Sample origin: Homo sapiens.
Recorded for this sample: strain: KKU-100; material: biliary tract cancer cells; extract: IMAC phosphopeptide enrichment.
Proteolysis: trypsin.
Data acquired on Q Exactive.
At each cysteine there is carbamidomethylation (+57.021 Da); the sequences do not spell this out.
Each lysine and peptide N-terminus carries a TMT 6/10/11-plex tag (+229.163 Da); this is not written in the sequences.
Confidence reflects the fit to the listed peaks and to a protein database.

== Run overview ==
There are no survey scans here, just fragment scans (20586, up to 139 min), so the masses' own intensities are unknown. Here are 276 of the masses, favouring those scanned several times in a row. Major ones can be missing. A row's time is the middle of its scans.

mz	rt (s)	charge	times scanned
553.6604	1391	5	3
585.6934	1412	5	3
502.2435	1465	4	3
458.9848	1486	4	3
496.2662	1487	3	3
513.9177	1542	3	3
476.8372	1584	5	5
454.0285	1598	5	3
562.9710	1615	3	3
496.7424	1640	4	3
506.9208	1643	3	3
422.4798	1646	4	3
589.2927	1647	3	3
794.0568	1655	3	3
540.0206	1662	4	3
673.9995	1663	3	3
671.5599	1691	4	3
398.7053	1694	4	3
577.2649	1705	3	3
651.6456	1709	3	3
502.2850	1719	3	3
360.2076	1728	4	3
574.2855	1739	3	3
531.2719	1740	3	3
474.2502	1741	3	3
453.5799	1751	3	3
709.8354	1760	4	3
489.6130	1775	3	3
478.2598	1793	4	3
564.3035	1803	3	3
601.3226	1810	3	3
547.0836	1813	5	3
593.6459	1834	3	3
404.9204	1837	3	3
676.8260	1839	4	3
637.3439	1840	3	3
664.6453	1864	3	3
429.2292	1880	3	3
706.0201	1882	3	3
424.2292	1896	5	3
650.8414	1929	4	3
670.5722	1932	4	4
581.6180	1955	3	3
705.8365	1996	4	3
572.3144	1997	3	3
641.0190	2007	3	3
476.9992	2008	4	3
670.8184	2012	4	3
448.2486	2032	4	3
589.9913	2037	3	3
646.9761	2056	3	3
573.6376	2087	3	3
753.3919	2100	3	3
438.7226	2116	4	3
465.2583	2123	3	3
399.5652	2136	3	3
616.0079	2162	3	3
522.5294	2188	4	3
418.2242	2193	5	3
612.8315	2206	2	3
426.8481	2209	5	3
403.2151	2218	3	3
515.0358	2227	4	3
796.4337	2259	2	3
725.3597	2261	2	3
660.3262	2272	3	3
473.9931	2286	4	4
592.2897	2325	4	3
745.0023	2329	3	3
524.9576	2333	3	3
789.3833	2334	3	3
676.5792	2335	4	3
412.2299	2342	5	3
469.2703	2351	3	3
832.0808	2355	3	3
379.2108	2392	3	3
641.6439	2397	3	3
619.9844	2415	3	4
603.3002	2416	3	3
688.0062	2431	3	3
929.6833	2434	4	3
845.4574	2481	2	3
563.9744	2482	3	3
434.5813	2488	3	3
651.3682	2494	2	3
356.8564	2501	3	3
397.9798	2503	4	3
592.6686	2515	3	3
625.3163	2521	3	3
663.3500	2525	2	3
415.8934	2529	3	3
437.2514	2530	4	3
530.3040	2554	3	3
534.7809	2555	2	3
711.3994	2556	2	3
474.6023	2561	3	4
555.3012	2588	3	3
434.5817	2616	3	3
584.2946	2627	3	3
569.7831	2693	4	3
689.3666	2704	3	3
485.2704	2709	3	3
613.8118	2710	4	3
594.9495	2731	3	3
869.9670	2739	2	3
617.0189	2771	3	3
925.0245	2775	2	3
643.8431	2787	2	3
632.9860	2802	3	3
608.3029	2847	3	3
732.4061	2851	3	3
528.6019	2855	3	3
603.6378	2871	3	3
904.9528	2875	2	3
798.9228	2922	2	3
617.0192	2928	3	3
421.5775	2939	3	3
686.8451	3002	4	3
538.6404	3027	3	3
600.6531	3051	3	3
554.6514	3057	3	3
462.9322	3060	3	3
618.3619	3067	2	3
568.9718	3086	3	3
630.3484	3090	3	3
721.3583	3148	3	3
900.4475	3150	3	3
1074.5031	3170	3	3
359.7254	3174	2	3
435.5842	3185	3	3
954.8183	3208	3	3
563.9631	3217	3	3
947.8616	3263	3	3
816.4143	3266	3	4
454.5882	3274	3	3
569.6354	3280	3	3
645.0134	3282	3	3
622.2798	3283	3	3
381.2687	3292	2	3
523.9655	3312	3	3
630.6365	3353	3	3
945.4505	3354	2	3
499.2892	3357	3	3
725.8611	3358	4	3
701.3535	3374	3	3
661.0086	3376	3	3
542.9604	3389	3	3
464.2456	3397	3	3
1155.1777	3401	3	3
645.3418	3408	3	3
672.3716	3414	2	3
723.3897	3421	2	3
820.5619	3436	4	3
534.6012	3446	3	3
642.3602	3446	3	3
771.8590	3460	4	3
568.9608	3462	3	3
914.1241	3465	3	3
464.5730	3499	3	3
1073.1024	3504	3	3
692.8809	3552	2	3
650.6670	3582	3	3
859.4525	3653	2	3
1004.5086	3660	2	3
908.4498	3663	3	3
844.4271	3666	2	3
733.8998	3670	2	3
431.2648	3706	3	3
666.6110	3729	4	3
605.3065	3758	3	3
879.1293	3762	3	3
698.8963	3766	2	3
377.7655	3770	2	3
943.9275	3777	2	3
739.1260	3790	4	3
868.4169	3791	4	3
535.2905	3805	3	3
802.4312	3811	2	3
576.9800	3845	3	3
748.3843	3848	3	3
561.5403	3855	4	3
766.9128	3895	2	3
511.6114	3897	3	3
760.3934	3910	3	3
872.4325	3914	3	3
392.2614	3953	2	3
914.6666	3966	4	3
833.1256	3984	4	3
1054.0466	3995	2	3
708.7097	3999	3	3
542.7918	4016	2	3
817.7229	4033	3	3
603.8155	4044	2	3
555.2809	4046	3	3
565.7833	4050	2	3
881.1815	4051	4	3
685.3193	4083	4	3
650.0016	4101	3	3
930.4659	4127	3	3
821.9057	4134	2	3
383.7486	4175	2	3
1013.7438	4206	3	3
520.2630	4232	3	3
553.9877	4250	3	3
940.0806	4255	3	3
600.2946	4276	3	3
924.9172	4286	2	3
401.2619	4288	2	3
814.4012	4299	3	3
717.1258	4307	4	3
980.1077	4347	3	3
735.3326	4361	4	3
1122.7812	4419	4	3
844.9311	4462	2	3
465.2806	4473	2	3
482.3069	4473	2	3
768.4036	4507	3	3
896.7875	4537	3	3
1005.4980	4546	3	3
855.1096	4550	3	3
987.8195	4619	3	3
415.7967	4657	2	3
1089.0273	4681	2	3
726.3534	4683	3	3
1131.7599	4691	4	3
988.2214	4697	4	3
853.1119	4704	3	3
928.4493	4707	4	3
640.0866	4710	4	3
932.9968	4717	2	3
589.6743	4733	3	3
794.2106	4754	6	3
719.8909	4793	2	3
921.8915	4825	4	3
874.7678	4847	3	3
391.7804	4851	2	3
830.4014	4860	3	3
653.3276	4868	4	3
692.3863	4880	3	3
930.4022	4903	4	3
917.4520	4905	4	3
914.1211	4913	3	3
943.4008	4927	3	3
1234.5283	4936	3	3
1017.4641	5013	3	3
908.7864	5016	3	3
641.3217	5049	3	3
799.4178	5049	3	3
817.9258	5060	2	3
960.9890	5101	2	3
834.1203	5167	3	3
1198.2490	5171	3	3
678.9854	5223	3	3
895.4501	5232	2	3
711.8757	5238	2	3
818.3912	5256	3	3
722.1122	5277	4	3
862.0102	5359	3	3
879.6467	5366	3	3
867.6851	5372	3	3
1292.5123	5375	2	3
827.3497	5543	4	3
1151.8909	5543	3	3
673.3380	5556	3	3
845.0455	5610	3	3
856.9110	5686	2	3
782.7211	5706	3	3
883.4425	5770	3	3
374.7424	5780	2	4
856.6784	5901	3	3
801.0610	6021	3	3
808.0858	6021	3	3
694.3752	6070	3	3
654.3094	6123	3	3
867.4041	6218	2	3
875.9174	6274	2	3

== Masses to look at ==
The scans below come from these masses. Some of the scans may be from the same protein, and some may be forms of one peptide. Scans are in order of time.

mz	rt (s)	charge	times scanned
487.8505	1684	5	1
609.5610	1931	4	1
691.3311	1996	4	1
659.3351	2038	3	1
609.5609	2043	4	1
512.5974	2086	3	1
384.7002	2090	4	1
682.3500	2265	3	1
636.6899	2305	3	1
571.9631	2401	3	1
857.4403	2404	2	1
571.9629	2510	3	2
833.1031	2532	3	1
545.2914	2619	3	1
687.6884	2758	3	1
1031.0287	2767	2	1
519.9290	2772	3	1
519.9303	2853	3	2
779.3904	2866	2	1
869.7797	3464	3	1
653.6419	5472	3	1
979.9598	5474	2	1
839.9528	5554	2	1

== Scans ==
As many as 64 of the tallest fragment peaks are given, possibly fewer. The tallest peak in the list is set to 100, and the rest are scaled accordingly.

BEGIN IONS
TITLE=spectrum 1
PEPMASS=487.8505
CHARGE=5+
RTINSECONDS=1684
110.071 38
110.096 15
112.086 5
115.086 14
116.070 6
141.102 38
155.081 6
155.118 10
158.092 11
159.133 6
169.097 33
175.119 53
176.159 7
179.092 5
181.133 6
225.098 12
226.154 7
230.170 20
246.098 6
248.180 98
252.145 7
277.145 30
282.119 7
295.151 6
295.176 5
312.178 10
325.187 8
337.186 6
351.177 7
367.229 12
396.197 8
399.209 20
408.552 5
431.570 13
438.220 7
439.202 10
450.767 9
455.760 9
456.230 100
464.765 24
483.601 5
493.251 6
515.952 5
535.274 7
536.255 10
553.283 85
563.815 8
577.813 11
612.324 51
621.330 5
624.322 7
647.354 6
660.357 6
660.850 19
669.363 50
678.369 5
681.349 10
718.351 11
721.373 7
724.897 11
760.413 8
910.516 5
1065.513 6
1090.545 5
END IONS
Rank 1: HASSS(+79.97)PESPKPAPAPGSHR (possible); or HASSSPES(+79.97)PKPAPAPGSHR (possible); or HAS(+79.97)SSPESPKPAPAPGSHR (unlikely); or HASS(+79.97)SPESPKPAPAPGSHR (unlikely)
Same sequence; the site is what is uncertain.
Source protein: Serine/arginine repetitive matrix protein 2 (SRRM2, Q9UQ35)
Labelled peaks (first sequence):
* 110.071 = imm. H
* 112.086 = imm. R-NH3
* 141.102 = internal PA-CO
* 155.081 = internal PG
* 158.092 = y1-NH3
* 169.097 = internal PA
* 175.119 = y1
* 225.098 = internal SH
* 230.170 = tag ion
* 277.145 = y5²⁺
* 282.119 = internal GSH
* 295.151 = y2-NH3
* 312.178 = y2
* 337.186 = internal PAPA
* 367.229 = b1
* 399.209 = y3
* 438.220 = y4-H2O
* 439.202 = y4-NH3
* 456.230 = y4
* 535.274 = y5-H2O
* 536.255 = y5-NH3
* 553.283 = y5
* 612.324 = b4
* 624.322 = y6
* 681.349 = b5-H3PO4
* 721.373 = y7
* 724.897 = b10-H3PO4²⁺

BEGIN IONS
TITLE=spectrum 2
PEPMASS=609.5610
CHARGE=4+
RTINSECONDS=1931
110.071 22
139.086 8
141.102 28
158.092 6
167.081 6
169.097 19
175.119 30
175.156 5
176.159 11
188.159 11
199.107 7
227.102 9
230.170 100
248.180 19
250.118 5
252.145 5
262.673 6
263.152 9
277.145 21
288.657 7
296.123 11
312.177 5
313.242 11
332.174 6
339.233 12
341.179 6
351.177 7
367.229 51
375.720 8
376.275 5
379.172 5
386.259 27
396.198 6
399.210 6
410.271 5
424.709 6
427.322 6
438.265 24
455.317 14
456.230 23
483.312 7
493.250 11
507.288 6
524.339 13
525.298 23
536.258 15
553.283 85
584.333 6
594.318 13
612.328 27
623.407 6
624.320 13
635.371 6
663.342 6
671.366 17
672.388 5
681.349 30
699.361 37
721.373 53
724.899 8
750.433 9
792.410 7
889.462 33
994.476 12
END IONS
Rank 1: HASSSPES(+79.97)PKPAPAPGSHR (likely); or HASSS(+79.97)PESPKPAPAPGSHR (unlikely)
Same sequence; the site is what is uncertain.
Source protein: Serine/arginine repetitive matrix protein 2 (SRRM2, Q9UQ35)
Labelled peaks (first sequence):
* 110.071 = imm. H
* 141.102 = internal PA-CO
* 158.092 = y1-NH3
* 169.097 = internal PA
* 175.119 = y1
* 199.107 = internal PE-CO
* 227.102 = internal PE
* 230.170 = tag ion
* 263.152 = b3²⁺
* 277.145 = y5²⁺
* 312.177 = y2
* 339.233 = a1
* 341.179 = b5-H2O²⁺
* 367.229 = b1
* 379.172 = internal PGSH
* 399.210 = y3
* 410.271 = a2
* 427.322 = internal PK-CO
* 438.265 = b2
* 455.317 = internal PK
* 456.230 = y4
* 507.288 = b3-H2O
* 525.298 = b3
* 536.258 = y5-NH3
* 553.283 = y5
* 584.333 = a4
* 594.318 = b4-H2O
* 612.328 = b4
* 623.407 = internal PKPA
* 624.320 = y6
* 671.366 = a5
* 672.388 = y11²⁺
* 681.349 = b5-H2O
* 699.361 = b5
* 721.373 = y7
* 724.899 = b10-H3PO4²⁺
* 792.410 = y8
* 889.462 = y9
* 994.476 = b8-H3PO4

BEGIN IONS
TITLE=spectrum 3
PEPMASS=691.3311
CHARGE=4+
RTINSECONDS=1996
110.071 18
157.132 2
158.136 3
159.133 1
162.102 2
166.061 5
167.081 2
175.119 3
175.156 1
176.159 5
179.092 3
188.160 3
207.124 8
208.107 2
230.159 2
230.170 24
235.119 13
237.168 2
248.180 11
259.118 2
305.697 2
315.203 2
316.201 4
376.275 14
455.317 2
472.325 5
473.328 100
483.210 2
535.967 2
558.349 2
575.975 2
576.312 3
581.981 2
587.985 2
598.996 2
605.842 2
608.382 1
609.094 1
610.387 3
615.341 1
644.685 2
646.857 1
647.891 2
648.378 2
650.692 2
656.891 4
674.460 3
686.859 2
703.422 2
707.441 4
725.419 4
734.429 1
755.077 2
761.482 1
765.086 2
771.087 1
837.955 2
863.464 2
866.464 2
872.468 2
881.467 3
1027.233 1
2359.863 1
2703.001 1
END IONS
Rank 1: SKTPSRQS(+79.97)HS(+79.97)SSS(+79.97)PHPK (unlikely); or SKTPSRQS(+79.97)HSS(+79.97)SS(+79.97)PHPK (unlikely); or SKTPSRQS(+79.97)HSSS(+79.97)S(+79.97)PHPK (unlikely); or SKTPSRQS(+79.97)HS(+79.97)S(+79.97)SSPHPK (unlikely)
Same sequence; the site is what is uncertain.
Source protein: Serine/arginine repetitive matrix protein 2 (SRRM2, Q9UQ35), if the peptide is right
Labelled peaks (first sequence):
* 110.071 = imm. H
* 207.124 = internal PH-CO
* 230.170 = tag ion
* 235.119 = internal PH
* 237.168 = y2²⁺
* 305.697 = y3²⁺
* 376.275 = y1
* 455.317 = y2-H2O
* 473.328 = y2
* 558.349 = b6²⁺
* 610.387 = y3
* 656.891 = b8-H3PO4²⁺
* 674.460 = b2
* 707.441 = y4
* 725.419 = b9-H3PO4²⁺

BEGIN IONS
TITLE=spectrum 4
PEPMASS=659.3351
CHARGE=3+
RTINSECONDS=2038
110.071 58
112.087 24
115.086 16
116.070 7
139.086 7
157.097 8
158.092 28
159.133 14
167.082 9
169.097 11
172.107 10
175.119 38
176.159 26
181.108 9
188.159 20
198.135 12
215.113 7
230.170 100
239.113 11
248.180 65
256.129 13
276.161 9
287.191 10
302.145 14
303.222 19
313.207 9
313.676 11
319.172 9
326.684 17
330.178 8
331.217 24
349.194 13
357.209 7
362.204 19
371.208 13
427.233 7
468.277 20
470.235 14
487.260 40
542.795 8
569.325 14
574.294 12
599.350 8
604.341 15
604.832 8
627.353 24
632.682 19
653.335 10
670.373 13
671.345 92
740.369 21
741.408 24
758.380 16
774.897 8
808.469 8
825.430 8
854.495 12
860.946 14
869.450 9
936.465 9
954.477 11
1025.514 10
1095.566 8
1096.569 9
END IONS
Rank 1: THTTALAGRS(+79.97)PSPASGR (probable)
Source protein: Serine/arginine repetitive matrix protein 2 (SRRM2, Q9UQ35)
Labelled peaks:
* 110.071 = imm. H
* 112.087 = imm. R-NH3
* 158.092 = y1-NH3
* 169.097 = internal PA
* 175.119 = y1
* 215.113 = y2-NH3
* 230.170 = tag ion
* 239.113 = internal HT
* 256.129 = internal SPA
* 276.161 = b3-H2O²⁺
* 302.145 = y3-NH3
* 303.222 = a1
* 319.172 = y3
* 326.684 = b4-H2O²⁺
* 331.217 = b1
* 362.204 = b5-H2O²⁺
* 371.208 = b5²⁺
* 468.277 = b2
* 470.235 = y5-NH3
* 487.260 = y5
* 569.325 = b3
* 574.294 = y6
* 604.341 = b10-H3PO4²⁺
* 604.832 = y13-H3PO4²⁺
* 653.335 = b10²⁺
* 670.373 = b4
* 671.345 = y7
* 740.369 = y8-H3PO4
* 741.408 = b5
* 854.495 = b6

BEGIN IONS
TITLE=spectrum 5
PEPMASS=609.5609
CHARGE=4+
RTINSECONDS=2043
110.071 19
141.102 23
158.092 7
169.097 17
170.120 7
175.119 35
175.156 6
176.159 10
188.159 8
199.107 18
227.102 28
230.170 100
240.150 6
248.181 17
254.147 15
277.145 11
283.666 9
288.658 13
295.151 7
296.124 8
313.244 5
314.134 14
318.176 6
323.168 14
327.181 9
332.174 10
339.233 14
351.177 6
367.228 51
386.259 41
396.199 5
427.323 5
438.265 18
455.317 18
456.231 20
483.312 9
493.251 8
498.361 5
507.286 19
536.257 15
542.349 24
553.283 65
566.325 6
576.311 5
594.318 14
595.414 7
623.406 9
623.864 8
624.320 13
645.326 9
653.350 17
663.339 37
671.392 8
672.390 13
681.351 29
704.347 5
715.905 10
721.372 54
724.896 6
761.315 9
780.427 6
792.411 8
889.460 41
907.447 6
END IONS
Rank 1: HAS(+79.97)SSPESPKPAPAPGSHR (likely); or HASSS(+79.97)PESPKPAPAPGSHR (unlikely); or HASS(+79.97)SPESPKPAPAPGSHR (unlikely)
Same sequence; the site is what is uncertain.
Source protein: Serine/arginine repetitive matrix protein 2 (SRRM2, Q9UQ35)
Labelled peaks (first sequence):
* 110.071 = imm. H
* 141.102 = internal PA-CO
* 158.092 = y1-NH3
* 169.097 = internal PA
* 175.119 = y1
* 199.107 = internal PE-CO
* 227.102 = internal PE
* 230.170 = tag ion
* 254.147 = b3-H3PO4²⁺
* 277.145 = y5²⁺
* 295.151 = y2-NH3
* 296.124 = internal SPE-H2O
* 314.134 = internal SPE
* 323.168 = internal PAPG
* 339.233 = a1
* 367.228 = b1
* 427.323 = internal PK-CO
* 438.265 = b2
* 455.317 = internal PK
* 456.231 = y4
* 507.286 = b3-H3PO4
* 536.257 = y5-NH3
* 542.349 = internal SPK
* 553.283 = y5
* 594.318 = b4-H3PO4
* 623.406 = internal PKPA
* 623.864 = y10²⁺
* 624.320 = y6
* 671.392 = internal ESPK
* 672.390 = y11²⁺
* 681.351 = b5-H3PO4
* 704.347 = y7-NH3
* 715.905 = y12²⁺
* 721.372 = y7
* 724.896 = b10-H3PO4²⁺
* 761.315 = b5-H2O
* 780.427 = y13²⁺
* 792.411 = y8
* 889.460 = y9
* 907.447 = b7-H3PO4

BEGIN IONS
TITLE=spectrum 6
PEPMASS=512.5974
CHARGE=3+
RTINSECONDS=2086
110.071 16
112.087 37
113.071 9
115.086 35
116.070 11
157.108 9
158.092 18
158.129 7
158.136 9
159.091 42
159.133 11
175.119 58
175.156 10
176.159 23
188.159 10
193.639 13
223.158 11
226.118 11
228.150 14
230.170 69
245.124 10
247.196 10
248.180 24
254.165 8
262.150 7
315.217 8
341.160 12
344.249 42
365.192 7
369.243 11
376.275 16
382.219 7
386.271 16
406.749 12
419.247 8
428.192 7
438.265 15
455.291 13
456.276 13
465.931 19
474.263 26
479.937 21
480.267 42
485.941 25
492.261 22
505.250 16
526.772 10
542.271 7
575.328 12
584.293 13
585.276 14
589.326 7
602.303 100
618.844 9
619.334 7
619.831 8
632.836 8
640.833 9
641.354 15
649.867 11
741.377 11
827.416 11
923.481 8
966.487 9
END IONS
Rank 1: RS(+79.97)PQRPGWSR (confident)
Source protein: Serine/arginine repetitive matrix protein 2 (SRRM2, Q9UQ35)
Labelled peaks:
* 112.087 = imm. R-NH3
* 157.108 = y1-H2O
* 158.092 = y1-NH3
* 159.091 = imm. W
* 175.119 = y1
* 193.639 = b1²⁺
* 228.150 = b2-H3PO4²⁺
* 230.170 = tag ion
* 245.124 = y2-NH3
* 262.150 = y2
* 341.160 = internal PGW
* 382.219 = internal PQR
* 386.271 = b1
* 428.192 = internal PGWS
* 455.291 = b2-H3PO4
* 479.937 = precursor-H3PO4³⁺
* 492.261 = y8²⁺
* 505.250 = y4
* 526.772 = y9-H3PO4²⁺
* 584.293 = y5-H2O
* 585.276 = y5-NH3
* 602.303 = y5
* 741.377 = y6-NH3
* 966.487 = y8-NH3

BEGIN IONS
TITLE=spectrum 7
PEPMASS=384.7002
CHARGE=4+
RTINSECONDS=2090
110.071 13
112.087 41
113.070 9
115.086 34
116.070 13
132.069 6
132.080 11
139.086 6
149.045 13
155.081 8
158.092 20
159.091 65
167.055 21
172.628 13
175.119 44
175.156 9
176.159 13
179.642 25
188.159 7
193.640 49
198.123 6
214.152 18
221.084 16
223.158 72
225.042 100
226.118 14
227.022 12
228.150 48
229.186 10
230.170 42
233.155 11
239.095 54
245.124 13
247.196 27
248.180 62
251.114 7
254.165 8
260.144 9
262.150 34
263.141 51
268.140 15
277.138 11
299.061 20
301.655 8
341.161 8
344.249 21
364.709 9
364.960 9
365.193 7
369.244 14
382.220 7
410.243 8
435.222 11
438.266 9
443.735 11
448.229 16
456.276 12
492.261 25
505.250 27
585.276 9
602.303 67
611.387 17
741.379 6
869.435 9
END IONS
Same neutral mass as scan 6, in a different charge state and at about the same time. Recurring here: that scan's b1²⁺, y1, y2, y4, y5 and y8²⁺.
Rank 1: RS(+79.97)PQRPGWSR (confident)
Source protein: Serine/arginine repetitive matrix protein 2 (SRRM2, Q9UQ35)
Labelled peaks:
* 112.087 = imm. R-NH3
* 158.092 = y1-NH3
* 159.091 = imm. W
* 175.119 = y1
* 193.640 = b1²⁺
* 228.150 = b2-H3PO4²⁺
* 230.170 = tag ion
* 245.124 = y2-NH3
* 262.150 = y2
* 277.138 = b2²⁺
* 301.655 = y5²⁺
* 341.161 = internal PGW
* 382.220 = internal PQR
* 435.222 = y7-NH3²⁺
* 443.735 = y7²⁺
* 448.229 = y3
* 492.261 = y8²⁺
* 505.250 = y4
* 585.276 = y5-NH3
* 602.303 = y5
* 741.379 = y6-NH3
* 869.435 = y7-NH3

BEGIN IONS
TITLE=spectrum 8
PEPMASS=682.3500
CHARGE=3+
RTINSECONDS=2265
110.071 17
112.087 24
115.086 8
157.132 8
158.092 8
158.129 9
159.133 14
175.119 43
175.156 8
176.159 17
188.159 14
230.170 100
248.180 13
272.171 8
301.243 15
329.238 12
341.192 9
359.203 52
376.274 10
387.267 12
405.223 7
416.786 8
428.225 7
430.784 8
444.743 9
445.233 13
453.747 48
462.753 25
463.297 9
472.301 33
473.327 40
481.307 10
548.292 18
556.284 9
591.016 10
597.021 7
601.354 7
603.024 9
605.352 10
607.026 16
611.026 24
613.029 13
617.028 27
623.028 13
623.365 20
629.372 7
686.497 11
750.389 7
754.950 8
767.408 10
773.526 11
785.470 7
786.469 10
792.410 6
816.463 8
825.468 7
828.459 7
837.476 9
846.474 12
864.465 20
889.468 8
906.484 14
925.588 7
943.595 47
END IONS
Rank 1: VKSST(+79.97)PPRQS(+79.97)PSR (probable); or VKSST(+79.97)PPRQSPS(+79.97)R (unlikely)
Same sequence; the site is what is uncertain.
Source protein: Serine/arginine repetitive matrix protein 2 (SRRM2, Q9UQ35)
Labelled peaks (first sequence):
* 112.087 = imm. R-NH3
* 158.092 = y1-NH3
* 175.119 = y1
* 230.170 = tag ion
* 301.243 = a1
* 329.238 = b1
* 341.192 = y3-H2O
* 359.203 = y3
* 387.267 = b3²⁺
* 405.223 = y7-H3PO4²⁺
* 428.225 = y4-H3PO4
* 430.784 = b4²⁺
* 453.747 = y8-H3PO4²⁺
* 472.301 = b5-H3PO4²⁺
* 556.284 = y5-H3PO4
* 686.497 = b2
* 773.526 = b3
* 906.484 = y8-H3PO4
* 943.595 = b5-H3PO4

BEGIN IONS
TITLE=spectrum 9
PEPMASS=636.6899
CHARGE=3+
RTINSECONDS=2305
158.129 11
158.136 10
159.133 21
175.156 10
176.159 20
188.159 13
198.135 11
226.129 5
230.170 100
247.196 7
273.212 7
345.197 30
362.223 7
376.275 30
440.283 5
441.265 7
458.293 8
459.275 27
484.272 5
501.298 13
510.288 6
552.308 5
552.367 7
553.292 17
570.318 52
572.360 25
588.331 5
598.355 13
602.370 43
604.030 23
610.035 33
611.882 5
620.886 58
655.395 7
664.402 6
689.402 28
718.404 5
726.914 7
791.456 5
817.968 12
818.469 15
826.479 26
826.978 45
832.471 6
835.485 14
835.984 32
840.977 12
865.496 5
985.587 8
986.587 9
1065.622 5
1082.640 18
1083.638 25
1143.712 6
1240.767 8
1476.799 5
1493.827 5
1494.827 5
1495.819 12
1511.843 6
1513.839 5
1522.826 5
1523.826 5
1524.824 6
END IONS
Rank 1: DRS(+79.97)PPKSPEK (confident)
Source protein: Serine/arginine repetitive matrix protein 2 (SRRM2, Q9UQ35)
Labelled peaks:
* 230.170 = tag ion
* 345.197 = b1
* 376.275 = y1
* 484.272 = b2-NH3
* 501.298 = b2
* 552.367 = internal PPK
* 570.318 = b3-H3PO4
* 572.360 = y6²⁺
* 602.370 = y3
* 604.030 = precursor-H3PO4³⁺
* 611.882 = y7-H2O²⁺
* 620.886 = y7²⁺
* 655.395 = y8-H3PO4²⁺
* 689.402 = y4
* 865.496 = internal PPKSPE
* 1143.712 = y6
* 1240.767 = y7

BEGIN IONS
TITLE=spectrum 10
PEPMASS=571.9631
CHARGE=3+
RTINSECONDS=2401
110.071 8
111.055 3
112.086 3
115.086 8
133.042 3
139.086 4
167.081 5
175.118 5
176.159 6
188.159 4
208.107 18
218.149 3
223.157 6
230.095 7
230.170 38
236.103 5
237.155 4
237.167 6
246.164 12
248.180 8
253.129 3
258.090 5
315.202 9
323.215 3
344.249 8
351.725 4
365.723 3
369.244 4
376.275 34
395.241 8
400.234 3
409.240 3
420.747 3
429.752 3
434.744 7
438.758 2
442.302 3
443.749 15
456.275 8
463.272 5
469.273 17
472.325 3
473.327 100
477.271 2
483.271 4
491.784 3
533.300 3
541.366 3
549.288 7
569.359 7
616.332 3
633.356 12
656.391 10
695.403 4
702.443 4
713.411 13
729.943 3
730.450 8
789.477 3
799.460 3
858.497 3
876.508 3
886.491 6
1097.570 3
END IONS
Rank 1: RSLSGSS(+79.97)PCPK (likely); or RSLSGS(+79.97)SPCPK (unlikely)
Same sequence; the site is what is uncertain.
Source protein: Serine/arginine repetitive matrix protein 2 (SRRM2, Q9UQ35)
Labelled peaks (first sequence):
* 112.086 = imm. R-NH3
* 133.042 = imm. C(cam)
* 230.095 = internal PC-CO
* 230.170 = tag ion
* 237.155 = b2²⁺
* 237.167 = y2²⁺
* 258.090 = internal PC
* 365.723 = b5²⁺
* 376.275 = y1
* 400.234 = b6-H2O²⁺
* 409.240 = b6²⁺
* 443.749 = b7-H3PO4²⁺
* 456.275 = b2-NH3
* 473.327 = y2
* 569.359 = b3-NH3
* 616.332 = y3-NH3
* 633.356 = y3
* 656.391 = b4-NH3
* 713.411 = b5-NH3
* 799.460 = b6-H2O
* 886.491 = b7-H3PO4

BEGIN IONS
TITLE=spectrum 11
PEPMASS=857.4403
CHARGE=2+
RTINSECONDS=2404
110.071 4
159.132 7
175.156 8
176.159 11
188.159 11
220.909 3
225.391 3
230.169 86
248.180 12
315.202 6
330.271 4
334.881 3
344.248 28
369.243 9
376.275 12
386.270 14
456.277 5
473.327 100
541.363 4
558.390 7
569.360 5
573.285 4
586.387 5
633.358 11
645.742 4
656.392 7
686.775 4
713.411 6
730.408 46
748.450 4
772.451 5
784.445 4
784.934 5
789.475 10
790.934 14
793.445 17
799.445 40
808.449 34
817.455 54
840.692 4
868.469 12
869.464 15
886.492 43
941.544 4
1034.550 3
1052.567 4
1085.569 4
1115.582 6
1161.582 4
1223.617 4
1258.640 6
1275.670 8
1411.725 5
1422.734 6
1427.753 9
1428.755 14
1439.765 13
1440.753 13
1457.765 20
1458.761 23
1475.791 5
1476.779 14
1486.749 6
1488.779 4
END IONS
Rank 1: RSLSGSS(+79.97)PCPK (possible); or RSLSGS(+79.97)SPCPK (possible)
Same sequence; the site is what is uncertain.
Source protein: Serine/arginine repetitive matrix protein 2 (SRRM2, Q9UQ35)
Labelled peaks (first sequence):
* 230.169 = tag ion
* 376.275 = y1
* 386.270 = b1
* 456.277 = b2-NH3
* 473.327 = y2
* 558.390 = a3
* 569.360 = b3-NH3
* 586.387 = b3
* 633.358 = y3
* 656.392 = b4-NH3
* 713.411 = b5-NH3
* 730.408 = y4
* 808.449 = precursor-H3PO4²⁺
* 886.492 = b7-H3PO4

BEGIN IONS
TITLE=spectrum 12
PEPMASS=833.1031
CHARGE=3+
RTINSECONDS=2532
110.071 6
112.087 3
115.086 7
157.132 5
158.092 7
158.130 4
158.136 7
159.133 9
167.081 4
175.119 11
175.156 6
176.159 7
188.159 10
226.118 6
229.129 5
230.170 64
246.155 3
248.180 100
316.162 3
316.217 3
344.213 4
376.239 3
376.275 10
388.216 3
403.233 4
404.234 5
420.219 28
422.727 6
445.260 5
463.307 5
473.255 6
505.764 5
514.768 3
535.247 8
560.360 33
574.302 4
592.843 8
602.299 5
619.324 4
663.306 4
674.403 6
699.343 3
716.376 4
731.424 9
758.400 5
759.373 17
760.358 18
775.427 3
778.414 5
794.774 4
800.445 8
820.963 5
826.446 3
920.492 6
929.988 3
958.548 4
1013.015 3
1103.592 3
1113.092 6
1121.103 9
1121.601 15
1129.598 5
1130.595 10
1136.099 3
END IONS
Rank 1: NEERKS(+79.97)QENLGNPSK (confident)
Source protein: Protein FAM234A (FAM234A, Q9H0X4)
Labelled peaks:
* 112.087 = imm. R-NH3
* 230.170 = tag ion
* 316.217 = a1
* 344.213 = b1
* 376.275 = y1
* 445.260 = a2
* 463.307 = y2
* 473.255 = b2
* 560.360 = y3
* 574.302 = a3
* 592.843 = b6-H3PO4²⁺
* 602.299 = b3
* 674.403 = y4
* 731.424 = y5
* 758.400 = b4
* 778.414 = b9-H3PO4²⁺
* 800.445 = precursor-H3PO4³⁺
* 920.492 = b12-H3PO4²⁺
* 958.548 = y7

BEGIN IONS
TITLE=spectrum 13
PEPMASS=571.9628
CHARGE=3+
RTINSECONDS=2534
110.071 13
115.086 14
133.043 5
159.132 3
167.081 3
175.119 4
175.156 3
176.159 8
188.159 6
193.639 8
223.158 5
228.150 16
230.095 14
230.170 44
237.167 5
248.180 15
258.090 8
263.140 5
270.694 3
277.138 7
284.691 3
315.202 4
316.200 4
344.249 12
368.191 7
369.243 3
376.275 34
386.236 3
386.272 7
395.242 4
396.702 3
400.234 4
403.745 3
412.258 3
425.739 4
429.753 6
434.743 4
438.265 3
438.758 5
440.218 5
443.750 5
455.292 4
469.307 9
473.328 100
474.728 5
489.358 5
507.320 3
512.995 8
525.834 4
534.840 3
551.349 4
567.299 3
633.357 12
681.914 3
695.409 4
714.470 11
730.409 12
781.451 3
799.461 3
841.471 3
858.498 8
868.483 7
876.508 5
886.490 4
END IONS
Rank 1: RS(+79.97)LSGSSPCPK (confident)
Source protein: Serine/arginine repetitive matrix protein 2 (SRRM2, Q9UQ35)
Labelled peaks:
* 133.043 = imm. C(cam)
* 193.639 = b1²⁺
* 228.150 = b2-H3PO4²⁺
* 230.095 = internal PC-CO
* 230.170 = tag ion
* 237.167 = y2²⁺
* 258.090 = internal PC
* 277.138 = b2²⁺
* 284.691 = b3-H3PO4²⁺
* 368.191 = b4-H2O²⁺
* 376.275 = y1
* 386.272 = b1
* 396.702 = b5-H2O²⁺
* 400.234 = b6-H3PO4²⁺
* 440.218 = b6-H2O²⁺
* 443.750 = b7-H3PO4²⁺
* 455.292 = b2-H3PO4
* 473.328 = y2
* 633.357 = y3
* 730.409 = y4
* 799.461 = b6-H3PO4
* 886.490 = b7-H3PO4

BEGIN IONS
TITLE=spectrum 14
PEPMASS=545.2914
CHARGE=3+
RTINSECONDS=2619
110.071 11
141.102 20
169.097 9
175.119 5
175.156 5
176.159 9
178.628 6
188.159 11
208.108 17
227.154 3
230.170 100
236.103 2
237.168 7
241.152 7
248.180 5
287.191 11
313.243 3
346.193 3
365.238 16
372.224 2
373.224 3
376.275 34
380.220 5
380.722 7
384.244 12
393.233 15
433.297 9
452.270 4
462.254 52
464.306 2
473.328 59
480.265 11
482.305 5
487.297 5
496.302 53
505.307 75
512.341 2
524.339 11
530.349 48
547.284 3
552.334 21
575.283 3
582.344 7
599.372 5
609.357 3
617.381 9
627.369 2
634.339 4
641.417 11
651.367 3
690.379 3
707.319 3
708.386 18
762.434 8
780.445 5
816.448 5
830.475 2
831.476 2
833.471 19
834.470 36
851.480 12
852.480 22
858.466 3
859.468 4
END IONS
Rank 1: unknown

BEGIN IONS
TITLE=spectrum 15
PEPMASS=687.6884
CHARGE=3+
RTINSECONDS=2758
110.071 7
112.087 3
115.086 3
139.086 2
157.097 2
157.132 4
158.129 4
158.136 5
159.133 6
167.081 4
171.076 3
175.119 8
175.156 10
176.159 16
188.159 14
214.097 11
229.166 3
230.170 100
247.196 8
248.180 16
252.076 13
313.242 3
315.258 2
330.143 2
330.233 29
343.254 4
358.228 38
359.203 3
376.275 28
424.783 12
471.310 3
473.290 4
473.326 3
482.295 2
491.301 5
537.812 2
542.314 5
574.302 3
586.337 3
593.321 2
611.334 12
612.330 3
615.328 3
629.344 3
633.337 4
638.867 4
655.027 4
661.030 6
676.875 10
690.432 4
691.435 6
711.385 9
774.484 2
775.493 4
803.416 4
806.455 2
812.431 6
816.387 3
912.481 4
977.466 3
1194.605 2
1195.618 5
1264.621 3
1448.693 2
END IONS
Rank 1: QPSS(+79.97)PYEDKDK (confident)
Source protein: Serine/arginine repetitive matrix protein 2 (SRRM2, Q9UQ35)
Labelled peaks:
* 230.170 = tag ion
* 330.233 = a1
* 358.228 = b1
* 376.275 = y1
* 424.783 = y3²⁺
* 473.290 = y2-H2O
* 482.295 = y4²⁺
* 491.301 = y2
* 537.812 = y5-H2O²⁺
* 542.314 = b3
* 611.334 = b4-H3PO4
* 655.027 = precursor-H3PO4³⁺
* 676.875 = y7²⁺
* 711.385 = y8-H3PO4²⁺

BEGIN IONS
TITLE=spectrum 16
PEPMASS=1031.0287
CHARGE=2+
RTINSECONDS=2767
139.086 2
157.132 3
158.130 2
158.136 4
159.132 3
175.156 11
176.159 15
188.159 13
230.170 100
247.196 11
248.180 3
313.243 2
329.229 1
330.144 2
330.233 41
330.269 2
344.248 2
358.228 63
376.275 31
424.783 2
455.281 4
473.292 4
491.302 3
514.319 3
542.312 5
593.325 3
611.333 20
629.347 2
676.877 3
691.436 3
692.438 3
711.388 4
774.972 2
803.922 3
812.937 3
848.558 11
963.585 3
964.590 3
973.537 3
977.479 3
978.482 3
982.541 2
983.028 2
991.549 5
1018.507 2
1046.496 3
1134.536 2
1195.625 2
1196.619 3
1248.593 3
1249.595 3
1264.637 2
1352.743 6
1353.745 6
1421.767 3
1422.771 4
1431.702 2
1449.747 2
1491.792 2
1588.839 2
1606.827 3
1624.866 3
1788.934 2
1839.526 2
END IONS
Same neutral mass as scan 15, at another charge and at about the same time. The peaks in common include that scan's b1, b3, y1, y2 and y7²⁺.
Rank 1: QPSS(+79.97)PYEDKDK (confident)
Source protein: Serine/arginine repetitive matrix protein 2 (SRRM2, Q9UQ35)
Labelled peaks:
* 230.170 = tag ion
* 330.233 = a1
* 358.228 = b1
* 376.275 = y1
* 455.281 = b2
* 473.292 = y2-H2O
* 491.302 = y2
* 514.319 = a3
* 542.312 = b3
* 611.333 = b4-H3PO4
* 676.877 = y7²⁺
* 711.388 = y8-H3PO4²⁺
* 848.558 = y3
* 963.585 = y4
* 964.590 = y4 iso1
* 977.479 = internal PYEDKD
* 978.482 = internal PYEDKD iso1
* 1352.743 = y7
* 1353.745 = y7 iso1
* 1421.767 = y8-H3PO4
* 1422.771 = y8-H3PO4 iso1

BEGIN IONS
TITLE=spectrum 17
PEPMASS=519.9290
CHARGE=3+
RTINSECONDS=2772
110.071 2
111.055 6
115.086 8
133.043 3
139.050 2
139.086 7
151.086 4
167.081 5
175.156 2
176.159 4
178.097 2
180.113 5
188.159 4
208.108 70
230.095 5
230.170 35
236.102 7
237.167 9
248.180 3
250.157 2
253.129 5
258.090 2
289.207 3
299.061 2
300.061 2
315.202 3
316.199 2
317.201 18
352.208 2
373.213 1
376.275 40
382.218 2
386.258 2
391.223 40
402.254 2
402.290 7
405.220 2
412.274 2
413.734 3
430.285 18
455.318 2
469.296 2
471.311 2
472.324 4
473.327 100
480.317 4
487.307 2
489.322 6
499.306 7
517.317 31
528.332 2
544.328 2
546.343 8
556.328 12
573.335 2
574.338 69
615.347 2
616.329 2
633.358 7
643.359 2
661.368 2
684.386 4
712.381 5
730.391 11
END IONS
Compared with scan 13, the neutral mass is about 156.10 Da lighter. Shared peaks include that scan's y1, y2, y2²⁺ and y3.
Rank 1: SLSGSS(+79.97)PCPK (confident)
Source protein: Serine/arginine repetitive matrix protein 2 (SRRM2, Q9UQ35)
Labelled peaks:
* 133.043 = imm. C(cam)
* 230.095 = internal PC-CO
* 230.170 = tag ion
* 237.167 = y2²⁺
* 258.090 = internal PC
* 289.207 = a1
* 317.201 = b1
* 376.275 = y1
* 402.290 = a2
* 412.274 = b2-H2O
* 430.285 = b2
* 455.318 = y2-H2O
* 473.327 = y2
* 489.322 = a3
* 499.306 = b3-H2O
* 517.317 = b3
* 546.343 = a4
* 556.328 = b4-H2O
* 574.338 = b4
* 615.347 = y3-H2O
* 616.329 = y3-NH3
* 633.358 = y3
* 643.359 = b5-H2O
* 661.368 = b5
* 730.391 = b6-H3PO4

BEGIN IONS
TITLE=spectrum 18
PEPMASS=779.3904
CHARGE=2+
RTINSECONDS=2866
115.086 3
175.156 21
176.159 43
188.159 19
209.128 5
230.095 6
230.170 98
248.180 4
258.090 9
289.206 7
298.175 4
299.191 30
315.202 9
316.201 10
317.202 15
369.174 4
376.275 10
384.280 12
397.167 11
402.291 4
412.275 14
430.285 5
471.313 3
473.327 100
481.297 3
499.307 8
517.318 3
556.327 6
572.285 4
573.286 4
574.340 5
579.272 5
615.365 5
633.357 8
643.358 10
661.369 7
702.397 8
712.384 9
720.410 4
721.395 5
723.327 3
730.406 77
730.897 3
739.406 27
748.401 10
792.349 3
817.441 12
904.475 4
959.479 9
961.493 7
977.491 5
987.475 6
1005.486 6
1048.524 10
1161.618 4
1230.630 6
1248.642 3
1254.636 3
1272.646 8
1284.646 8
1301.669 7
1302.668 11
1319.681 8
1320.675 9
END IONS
Same neutral mass as scan 17, at another charge, but 2 min later. A modification may sit on another residue here, which would move the fragments between the two sites. Recurring here: scan 17's y1, y2 and y3.
Rank 1: S(+79.97)LSGSSPCPK (confident)
Source protein: Serine/arginine repetitive matrix protein 2 (SRRM2, Q9UQ35)
Labelled peaks:
* 230.170 = tag ion
* 369.174 = a1
* 376.275 = y1
* 397.167 = b1
* 412.275 = b2-H3PO4
* 473.327 = y2
* 499.307 = b3-H3PO4
* 556.327 = b4-H3PO4
* 579.272 = b3-H2O
* 633.357 = y3
* 643.358 = b5-H3PO4
* 723.327 = b5-H2O
* 730.406 = y4
* 817.441 = y5
* 904.475 = y6
* 961.493 = y7
* 987.475 = b8-H3PO4
* 1048.524 = y8
* 1161.618 = y9

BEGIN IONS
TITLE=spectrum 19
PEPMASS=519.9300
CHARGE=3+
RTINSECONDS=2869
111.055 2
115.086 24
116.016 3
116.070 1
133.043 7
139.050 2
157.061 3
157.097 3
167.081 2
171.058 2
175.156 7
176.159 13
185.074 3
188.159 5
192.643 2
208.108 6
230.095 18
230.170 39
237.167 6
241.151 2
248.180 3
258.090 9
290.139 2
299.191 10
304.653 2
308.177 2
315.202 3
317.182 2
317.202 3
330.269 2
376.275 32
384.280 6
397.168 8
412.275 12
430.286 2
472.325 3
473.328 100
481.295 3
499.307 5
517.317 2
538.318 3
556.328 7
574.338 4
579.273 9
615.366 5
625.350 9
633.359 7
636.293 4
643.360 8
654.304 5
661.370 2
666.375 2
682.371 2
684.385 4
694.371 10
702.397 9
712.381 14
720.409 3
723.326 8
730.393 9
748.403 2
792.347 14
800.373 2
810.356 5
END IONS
Rank 1: SLSGSS(+79.97)PCPK (possible); or S(+79.97)LSGSSPCPK (unlikely); or SLS(+79.97)GSSPCPK (unlikely)
Same sequence; the site is what is uncertain.
Source protein: Serine/arginine repetitive matrix protein 2 (SRRM2, Q9UQ35)
Labelled peaks (first sequence):
* 133.043 = imm. C(cam)
* 230.095 = internal PC-CO
* 230.170 = tag ion
* 237.167 = y2²⁺
* 258.090 = internal PC
* 317.182 = y3²⁺
* 317.202 = b1
* 376.275 = y1
* 412.275 = b2-H2O
* 430.286 = b2
* 473.328 = y2
* 499.307 = b3-H2O
* 517.317 = b3
* 556.328 = b4-H2O
* 574.338 = b4
* 633.359 = y3
* 643.360 = b5-H2O
* 661.370 = b5
* 730.393 = b6-H3PO4
* 810.356 = b6-H2O

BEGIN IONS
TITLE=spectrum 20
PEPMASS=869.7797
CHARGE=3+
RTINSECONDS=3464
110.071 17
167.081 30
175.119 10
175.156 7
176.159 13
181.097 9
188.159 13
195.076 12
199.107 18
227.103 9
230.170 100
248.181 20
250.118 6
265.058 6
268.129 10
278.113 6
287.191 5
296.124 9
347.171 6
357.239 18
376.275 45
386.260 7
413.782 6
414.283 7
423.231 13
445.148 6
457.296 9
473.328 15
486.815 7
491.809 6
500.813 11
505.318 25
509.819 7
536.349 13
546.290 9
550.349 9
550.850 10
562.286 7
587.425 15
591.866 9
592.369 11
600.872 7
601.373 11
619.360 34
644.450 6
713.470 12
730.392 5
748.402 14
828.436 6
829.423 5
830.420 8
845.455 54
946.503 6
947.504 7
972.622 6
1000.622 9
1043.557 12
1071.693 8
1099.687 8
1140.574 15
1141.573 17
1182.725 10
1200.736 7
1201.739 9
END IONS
Rank 1: KGS(+79.97)LSSVTPS(+79.97)PTPENEK with an M+2 precursor (confident)
Source protein: Amyloid beta precursor protein binding family B member 2 (APBB2, Q92870)
Labelled peaks:
* 181.097 = internal TP-H2O
* 199.107 = internal TP
* 227.103 = internal PE
* 230.170 = tag ion
* 265.058 = internal PS(+79.97)
* 357.239 = b3-H3PO4²⁺
* 376.275 = y1
* 413.782 = b4-H3PO4²⁺
* 414.283 = b4-H3PO4²⁺ iso1
* 423.231 = y5²⁺
* 457.296 = b5-H3PO4²⁺
* 500.813 = b6-H3PO4²⁺
* 505.318 = y2
* 550.349 = b7-H3PO4²⁺
* 550.850 = b7-H3PO4²⁺ iso1
* 587.425 = b1
* 600.872 = b8-H3PO4²⁺
* 601.373 = b8-H3PO4²⁺ iso1
* 619.360 = y3
* 644.450 = b2
* 713.470 = b3-H3PO4
* 730.392 = y4-H2O
* 748.402 = y4
* 828.436 = y5-NH3
* 845.455 = y5
* 946.503 = y6
* 947.504 = y6 iso1
* 1000.622 = b6-H3PO4
* 1043.557 = y7
* 1099.687 = b7-H3PO4
* 1200.736 = b8-H3PO4
* 1201.739 = b8-H3PO4 iso1

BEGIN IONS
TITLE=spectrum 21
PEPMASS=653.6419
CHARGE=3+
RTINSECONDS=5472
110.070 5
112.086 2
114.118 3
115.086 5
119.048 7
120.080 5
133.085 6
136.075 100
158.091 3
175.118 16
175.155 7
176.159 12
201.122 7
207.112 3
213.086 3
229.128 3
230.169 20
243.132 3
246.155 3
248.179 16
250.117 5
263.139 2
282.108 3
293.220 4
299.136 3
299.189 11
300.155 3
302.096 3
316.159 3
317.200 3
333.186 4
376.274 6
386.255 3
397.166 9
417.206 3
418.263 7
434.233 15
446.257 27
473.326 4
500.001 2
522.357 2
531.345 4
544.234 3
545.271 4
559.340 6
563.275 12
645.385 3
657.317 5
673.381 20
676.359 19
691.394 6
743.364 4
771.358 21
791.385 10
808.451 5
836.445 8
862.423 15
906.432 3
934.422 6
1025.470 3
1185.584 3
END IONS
Rank 1: S(+79.97)FLNYYADLETSAR (confident)
Source protein: Amyloid beta precursor protein binding family B member 2 (APBB2, Q92870)
Labelled peaks:
* 112.086 = imm. R-NH3
* 120.080 = imm. F
* 136.075 = imm. Y
* 158.091 = y1-NH3
* 175.118 = y1
* 229.128 = y2-NH3
* 230.169 = tag ion
* 243.132 = internal LE
* 246.155 = y2
* 300.155 = internal ADL
* 316.159 = y3-NH3
* 333.186 = y3
* 397.166 = b1
* 417.206 = y4-NH3
* 434.233 = y4
* 446.257 = b2-H3PO4
* 544.234 = b2
* 559.340 = b3-H3PO4
* 563.275 = y5
* 657.317 = b3
* 673.381 = b4-H3PO4
* 676.359 = y6
* 743.364 = a4
* 771.358 = b4
* 791.385 = y7
* 836.445 = b5-H3PO4
* 862.423 = y8
* 906.432 = a5
* 934.422 = b5

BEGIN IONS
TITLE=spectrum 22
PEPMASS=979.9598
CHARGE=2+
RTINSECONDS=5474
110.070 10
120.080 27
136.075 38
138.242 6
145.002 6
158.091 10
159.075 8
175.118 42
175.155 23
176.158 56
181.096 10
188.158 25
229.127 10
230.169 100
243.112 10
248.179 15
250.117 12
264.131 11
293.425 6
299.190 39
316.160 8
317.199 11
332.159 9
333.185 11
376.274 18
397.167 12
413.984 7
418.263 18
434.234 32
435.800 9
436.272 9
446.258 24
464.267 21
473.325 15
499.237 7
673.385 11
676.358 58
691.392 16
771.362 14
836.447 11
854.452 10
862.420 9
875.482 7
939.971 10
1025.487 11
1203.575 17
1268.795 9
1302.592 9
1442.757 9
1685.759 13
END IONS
Same neutral mass as scan 21, at another charge and at about the same time. The peaks in common include that scan's b1, b4, y1, y3, y4, y6 and y8.
Rank 1: S(+79.97)FLNYYADLETSAR (confident)
Source protein: Amyloid beta precursor protein binding family B member 2 (APBB2, Q92870)
Labelled peaks:
* 120.080 = imm. F
* 136.075 = imm. Y
* 158.091 = y1-NH3
* 175.118 = y1
* 229.127 = y2-NH3
* 230.169 = tag ion
* 316.160 = y3-NH3
* 333.185 = y3
* 397.167 = b1
* 434.234 = y4
* 446.258 = b2-H3PO4
* 673.385 = b4-H3PO4
* 676.358 = y6
* 771.362 = b4
* 836.447 = b5-H3PO4
* 862.420 = y8
* 1025.487 = y9
* 1302.592 = y11

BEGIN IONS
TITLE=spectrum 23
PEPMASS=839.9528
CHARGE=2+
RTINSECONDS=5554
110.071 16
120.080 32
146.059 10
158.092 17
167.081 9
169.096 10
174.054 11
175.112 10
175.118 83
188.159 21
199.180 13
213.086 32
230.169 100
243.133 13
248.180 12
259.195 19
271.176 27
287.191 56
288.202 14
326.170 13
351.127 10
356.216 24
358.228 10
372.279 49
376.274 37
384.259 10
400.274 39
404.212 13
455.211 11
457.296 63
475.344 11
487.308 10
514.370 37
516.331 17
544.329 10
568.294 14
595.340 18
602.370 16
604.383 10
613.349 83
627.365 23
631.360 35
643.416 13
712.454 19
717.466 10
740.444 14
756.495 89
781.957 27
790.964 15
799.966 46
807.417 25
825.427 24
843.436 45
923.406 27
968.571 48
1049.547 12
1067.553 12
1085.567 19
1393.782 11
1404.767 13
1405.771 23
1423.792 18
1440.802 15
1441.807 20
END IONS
Rank 1: GLGSS(+79.97)PDLELLLR (confident)
Source protein: Solute carrier family 35 member C2 (SLC35C2, Q9NQQ7)
Labelled peaks:
* 158.092 = y1-NH3
* 175.118 = y1
* 213.086 = internal PD
* 230.169 = tag ion
* 243.133 = internal LE
* 259.195 = a1
* 271.176 = y2-NH3
* 287.191 = b1
* 288.202 = y2
* 326.170 = internal PDL
* 356.216 = internal LEL
* 372.279 = a2
* 384.259 = y3-NH3
* 400.274 = b2
* 455.211 = internal PDLE
* 457.296 = b3
* 514.370 = y4
* 516.331 = a4
* 544.329 = b4
* 568.294 = y9²⁺
* 613.349 = b5-H3PO4
* 643.416 = y5
* 756.495 = y6
* 790.964 = precursor-H3PO4²⁺
* 825.427 = b7-H3PO4
* 923.406 = b7
* 968.571 = y8
* 1067.553 = b9-H3PO4

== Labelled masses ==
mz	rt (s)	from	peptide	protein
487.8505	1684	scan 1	HASSS(+79.97)PESPKPAPAPGSHR (site uncertain)	SRRM2
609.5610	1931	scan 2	HASSSPES(+79.97)PKPAPAPGSHR (site uncertain)	SRRM2
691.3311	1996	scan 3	SKTPSRQS(+79.97)HS(+79.97)SSS(+79.97)PHPK (only a guess)	SRRM2, if the peptide is right
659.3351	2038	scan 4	THTTALAGRS(+79.97)PSPASGR	SRRM2
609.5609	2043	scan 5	HAS(+79.97)SSPESPKPAPAPGSHR (site uncertain)	SRRM2
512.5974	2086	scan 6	RS(+79.97)PQRPGWSR	SRRM2
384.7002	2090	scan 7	RS(+79.97)PQRPGWSR	SRRM2
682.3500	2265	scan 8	VKSST(+79.97)PPRQS(+79.97)PSR (site uncertain)	SRRM2
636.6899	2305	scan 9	DRS(+79.97)PPKSPEK	SRRM2
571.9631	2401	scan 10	RSLSGSS(+79.97)PCPK (site uncertain)	SRRM2
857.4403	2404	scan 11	RSLSGSS(+79.97)PCPK (site uncertain)	SRRM2
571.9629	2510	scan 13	RS(+79.97)LSGSSPCPK	SRRM2
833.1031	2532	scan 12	NEERKS(+79.97)QENLGNPSK	FAM234A
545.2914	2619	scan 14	unassigned	-
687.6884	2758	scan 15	QPSS(+79.97)PYEDKDK	SRRM2
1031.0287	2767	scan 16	QPSS(+79.97)PYEDKDK	SRRM2
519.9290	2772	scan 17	SLSGSS(+79.97)PCPK	SRRM2
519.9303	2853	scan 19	SLSGSS(+79.97)PCPK (site uncertain)	SRRM2
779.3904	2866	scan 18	S(+79.97)LSGSSPCPK	SRRM2
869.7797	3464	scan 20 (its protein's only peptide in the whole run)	KGS(+79.97)LSSVTPS(+79.97)PTPENEK with an M+2 precursor	APBB2 (rests on one peptide)
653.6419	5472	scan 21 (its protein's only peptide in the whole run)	S(+79.97)FLNYYADLETSAR	APBB2 (rests on one peptide)
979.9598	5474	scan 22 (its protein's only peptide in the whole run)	S(+79.97)FLNYYADLETSAR	APBB2 (rests on one peptide)
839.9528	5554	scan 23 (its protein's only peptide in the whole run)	GLGSS(+79.97)PDLELLLR	SLC35C2 (rests on one peptide)

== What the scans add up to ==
- Scans 1, 2, 4, 5, 6, 7, 8, 9, 10, 11, 13, 15, 16, 17, 18 and 19: 8 peptides of Serine/arginine repetitive matrix protein 2 (SRRM2, Q9UQ35). These scans cover residues 286-302, 330-340, 402-411, 433-451, 535-544, 777-787 and 899-911 of its 2752 residues. Scan 3 may belong here too.
- Scans 20, 21 and 22: 2 peptides of Amyloid beta precursor protein binding family B member 2 (APBB2, Q92870). These scans cover residues 160-173 and 332-348 of its 758 residues.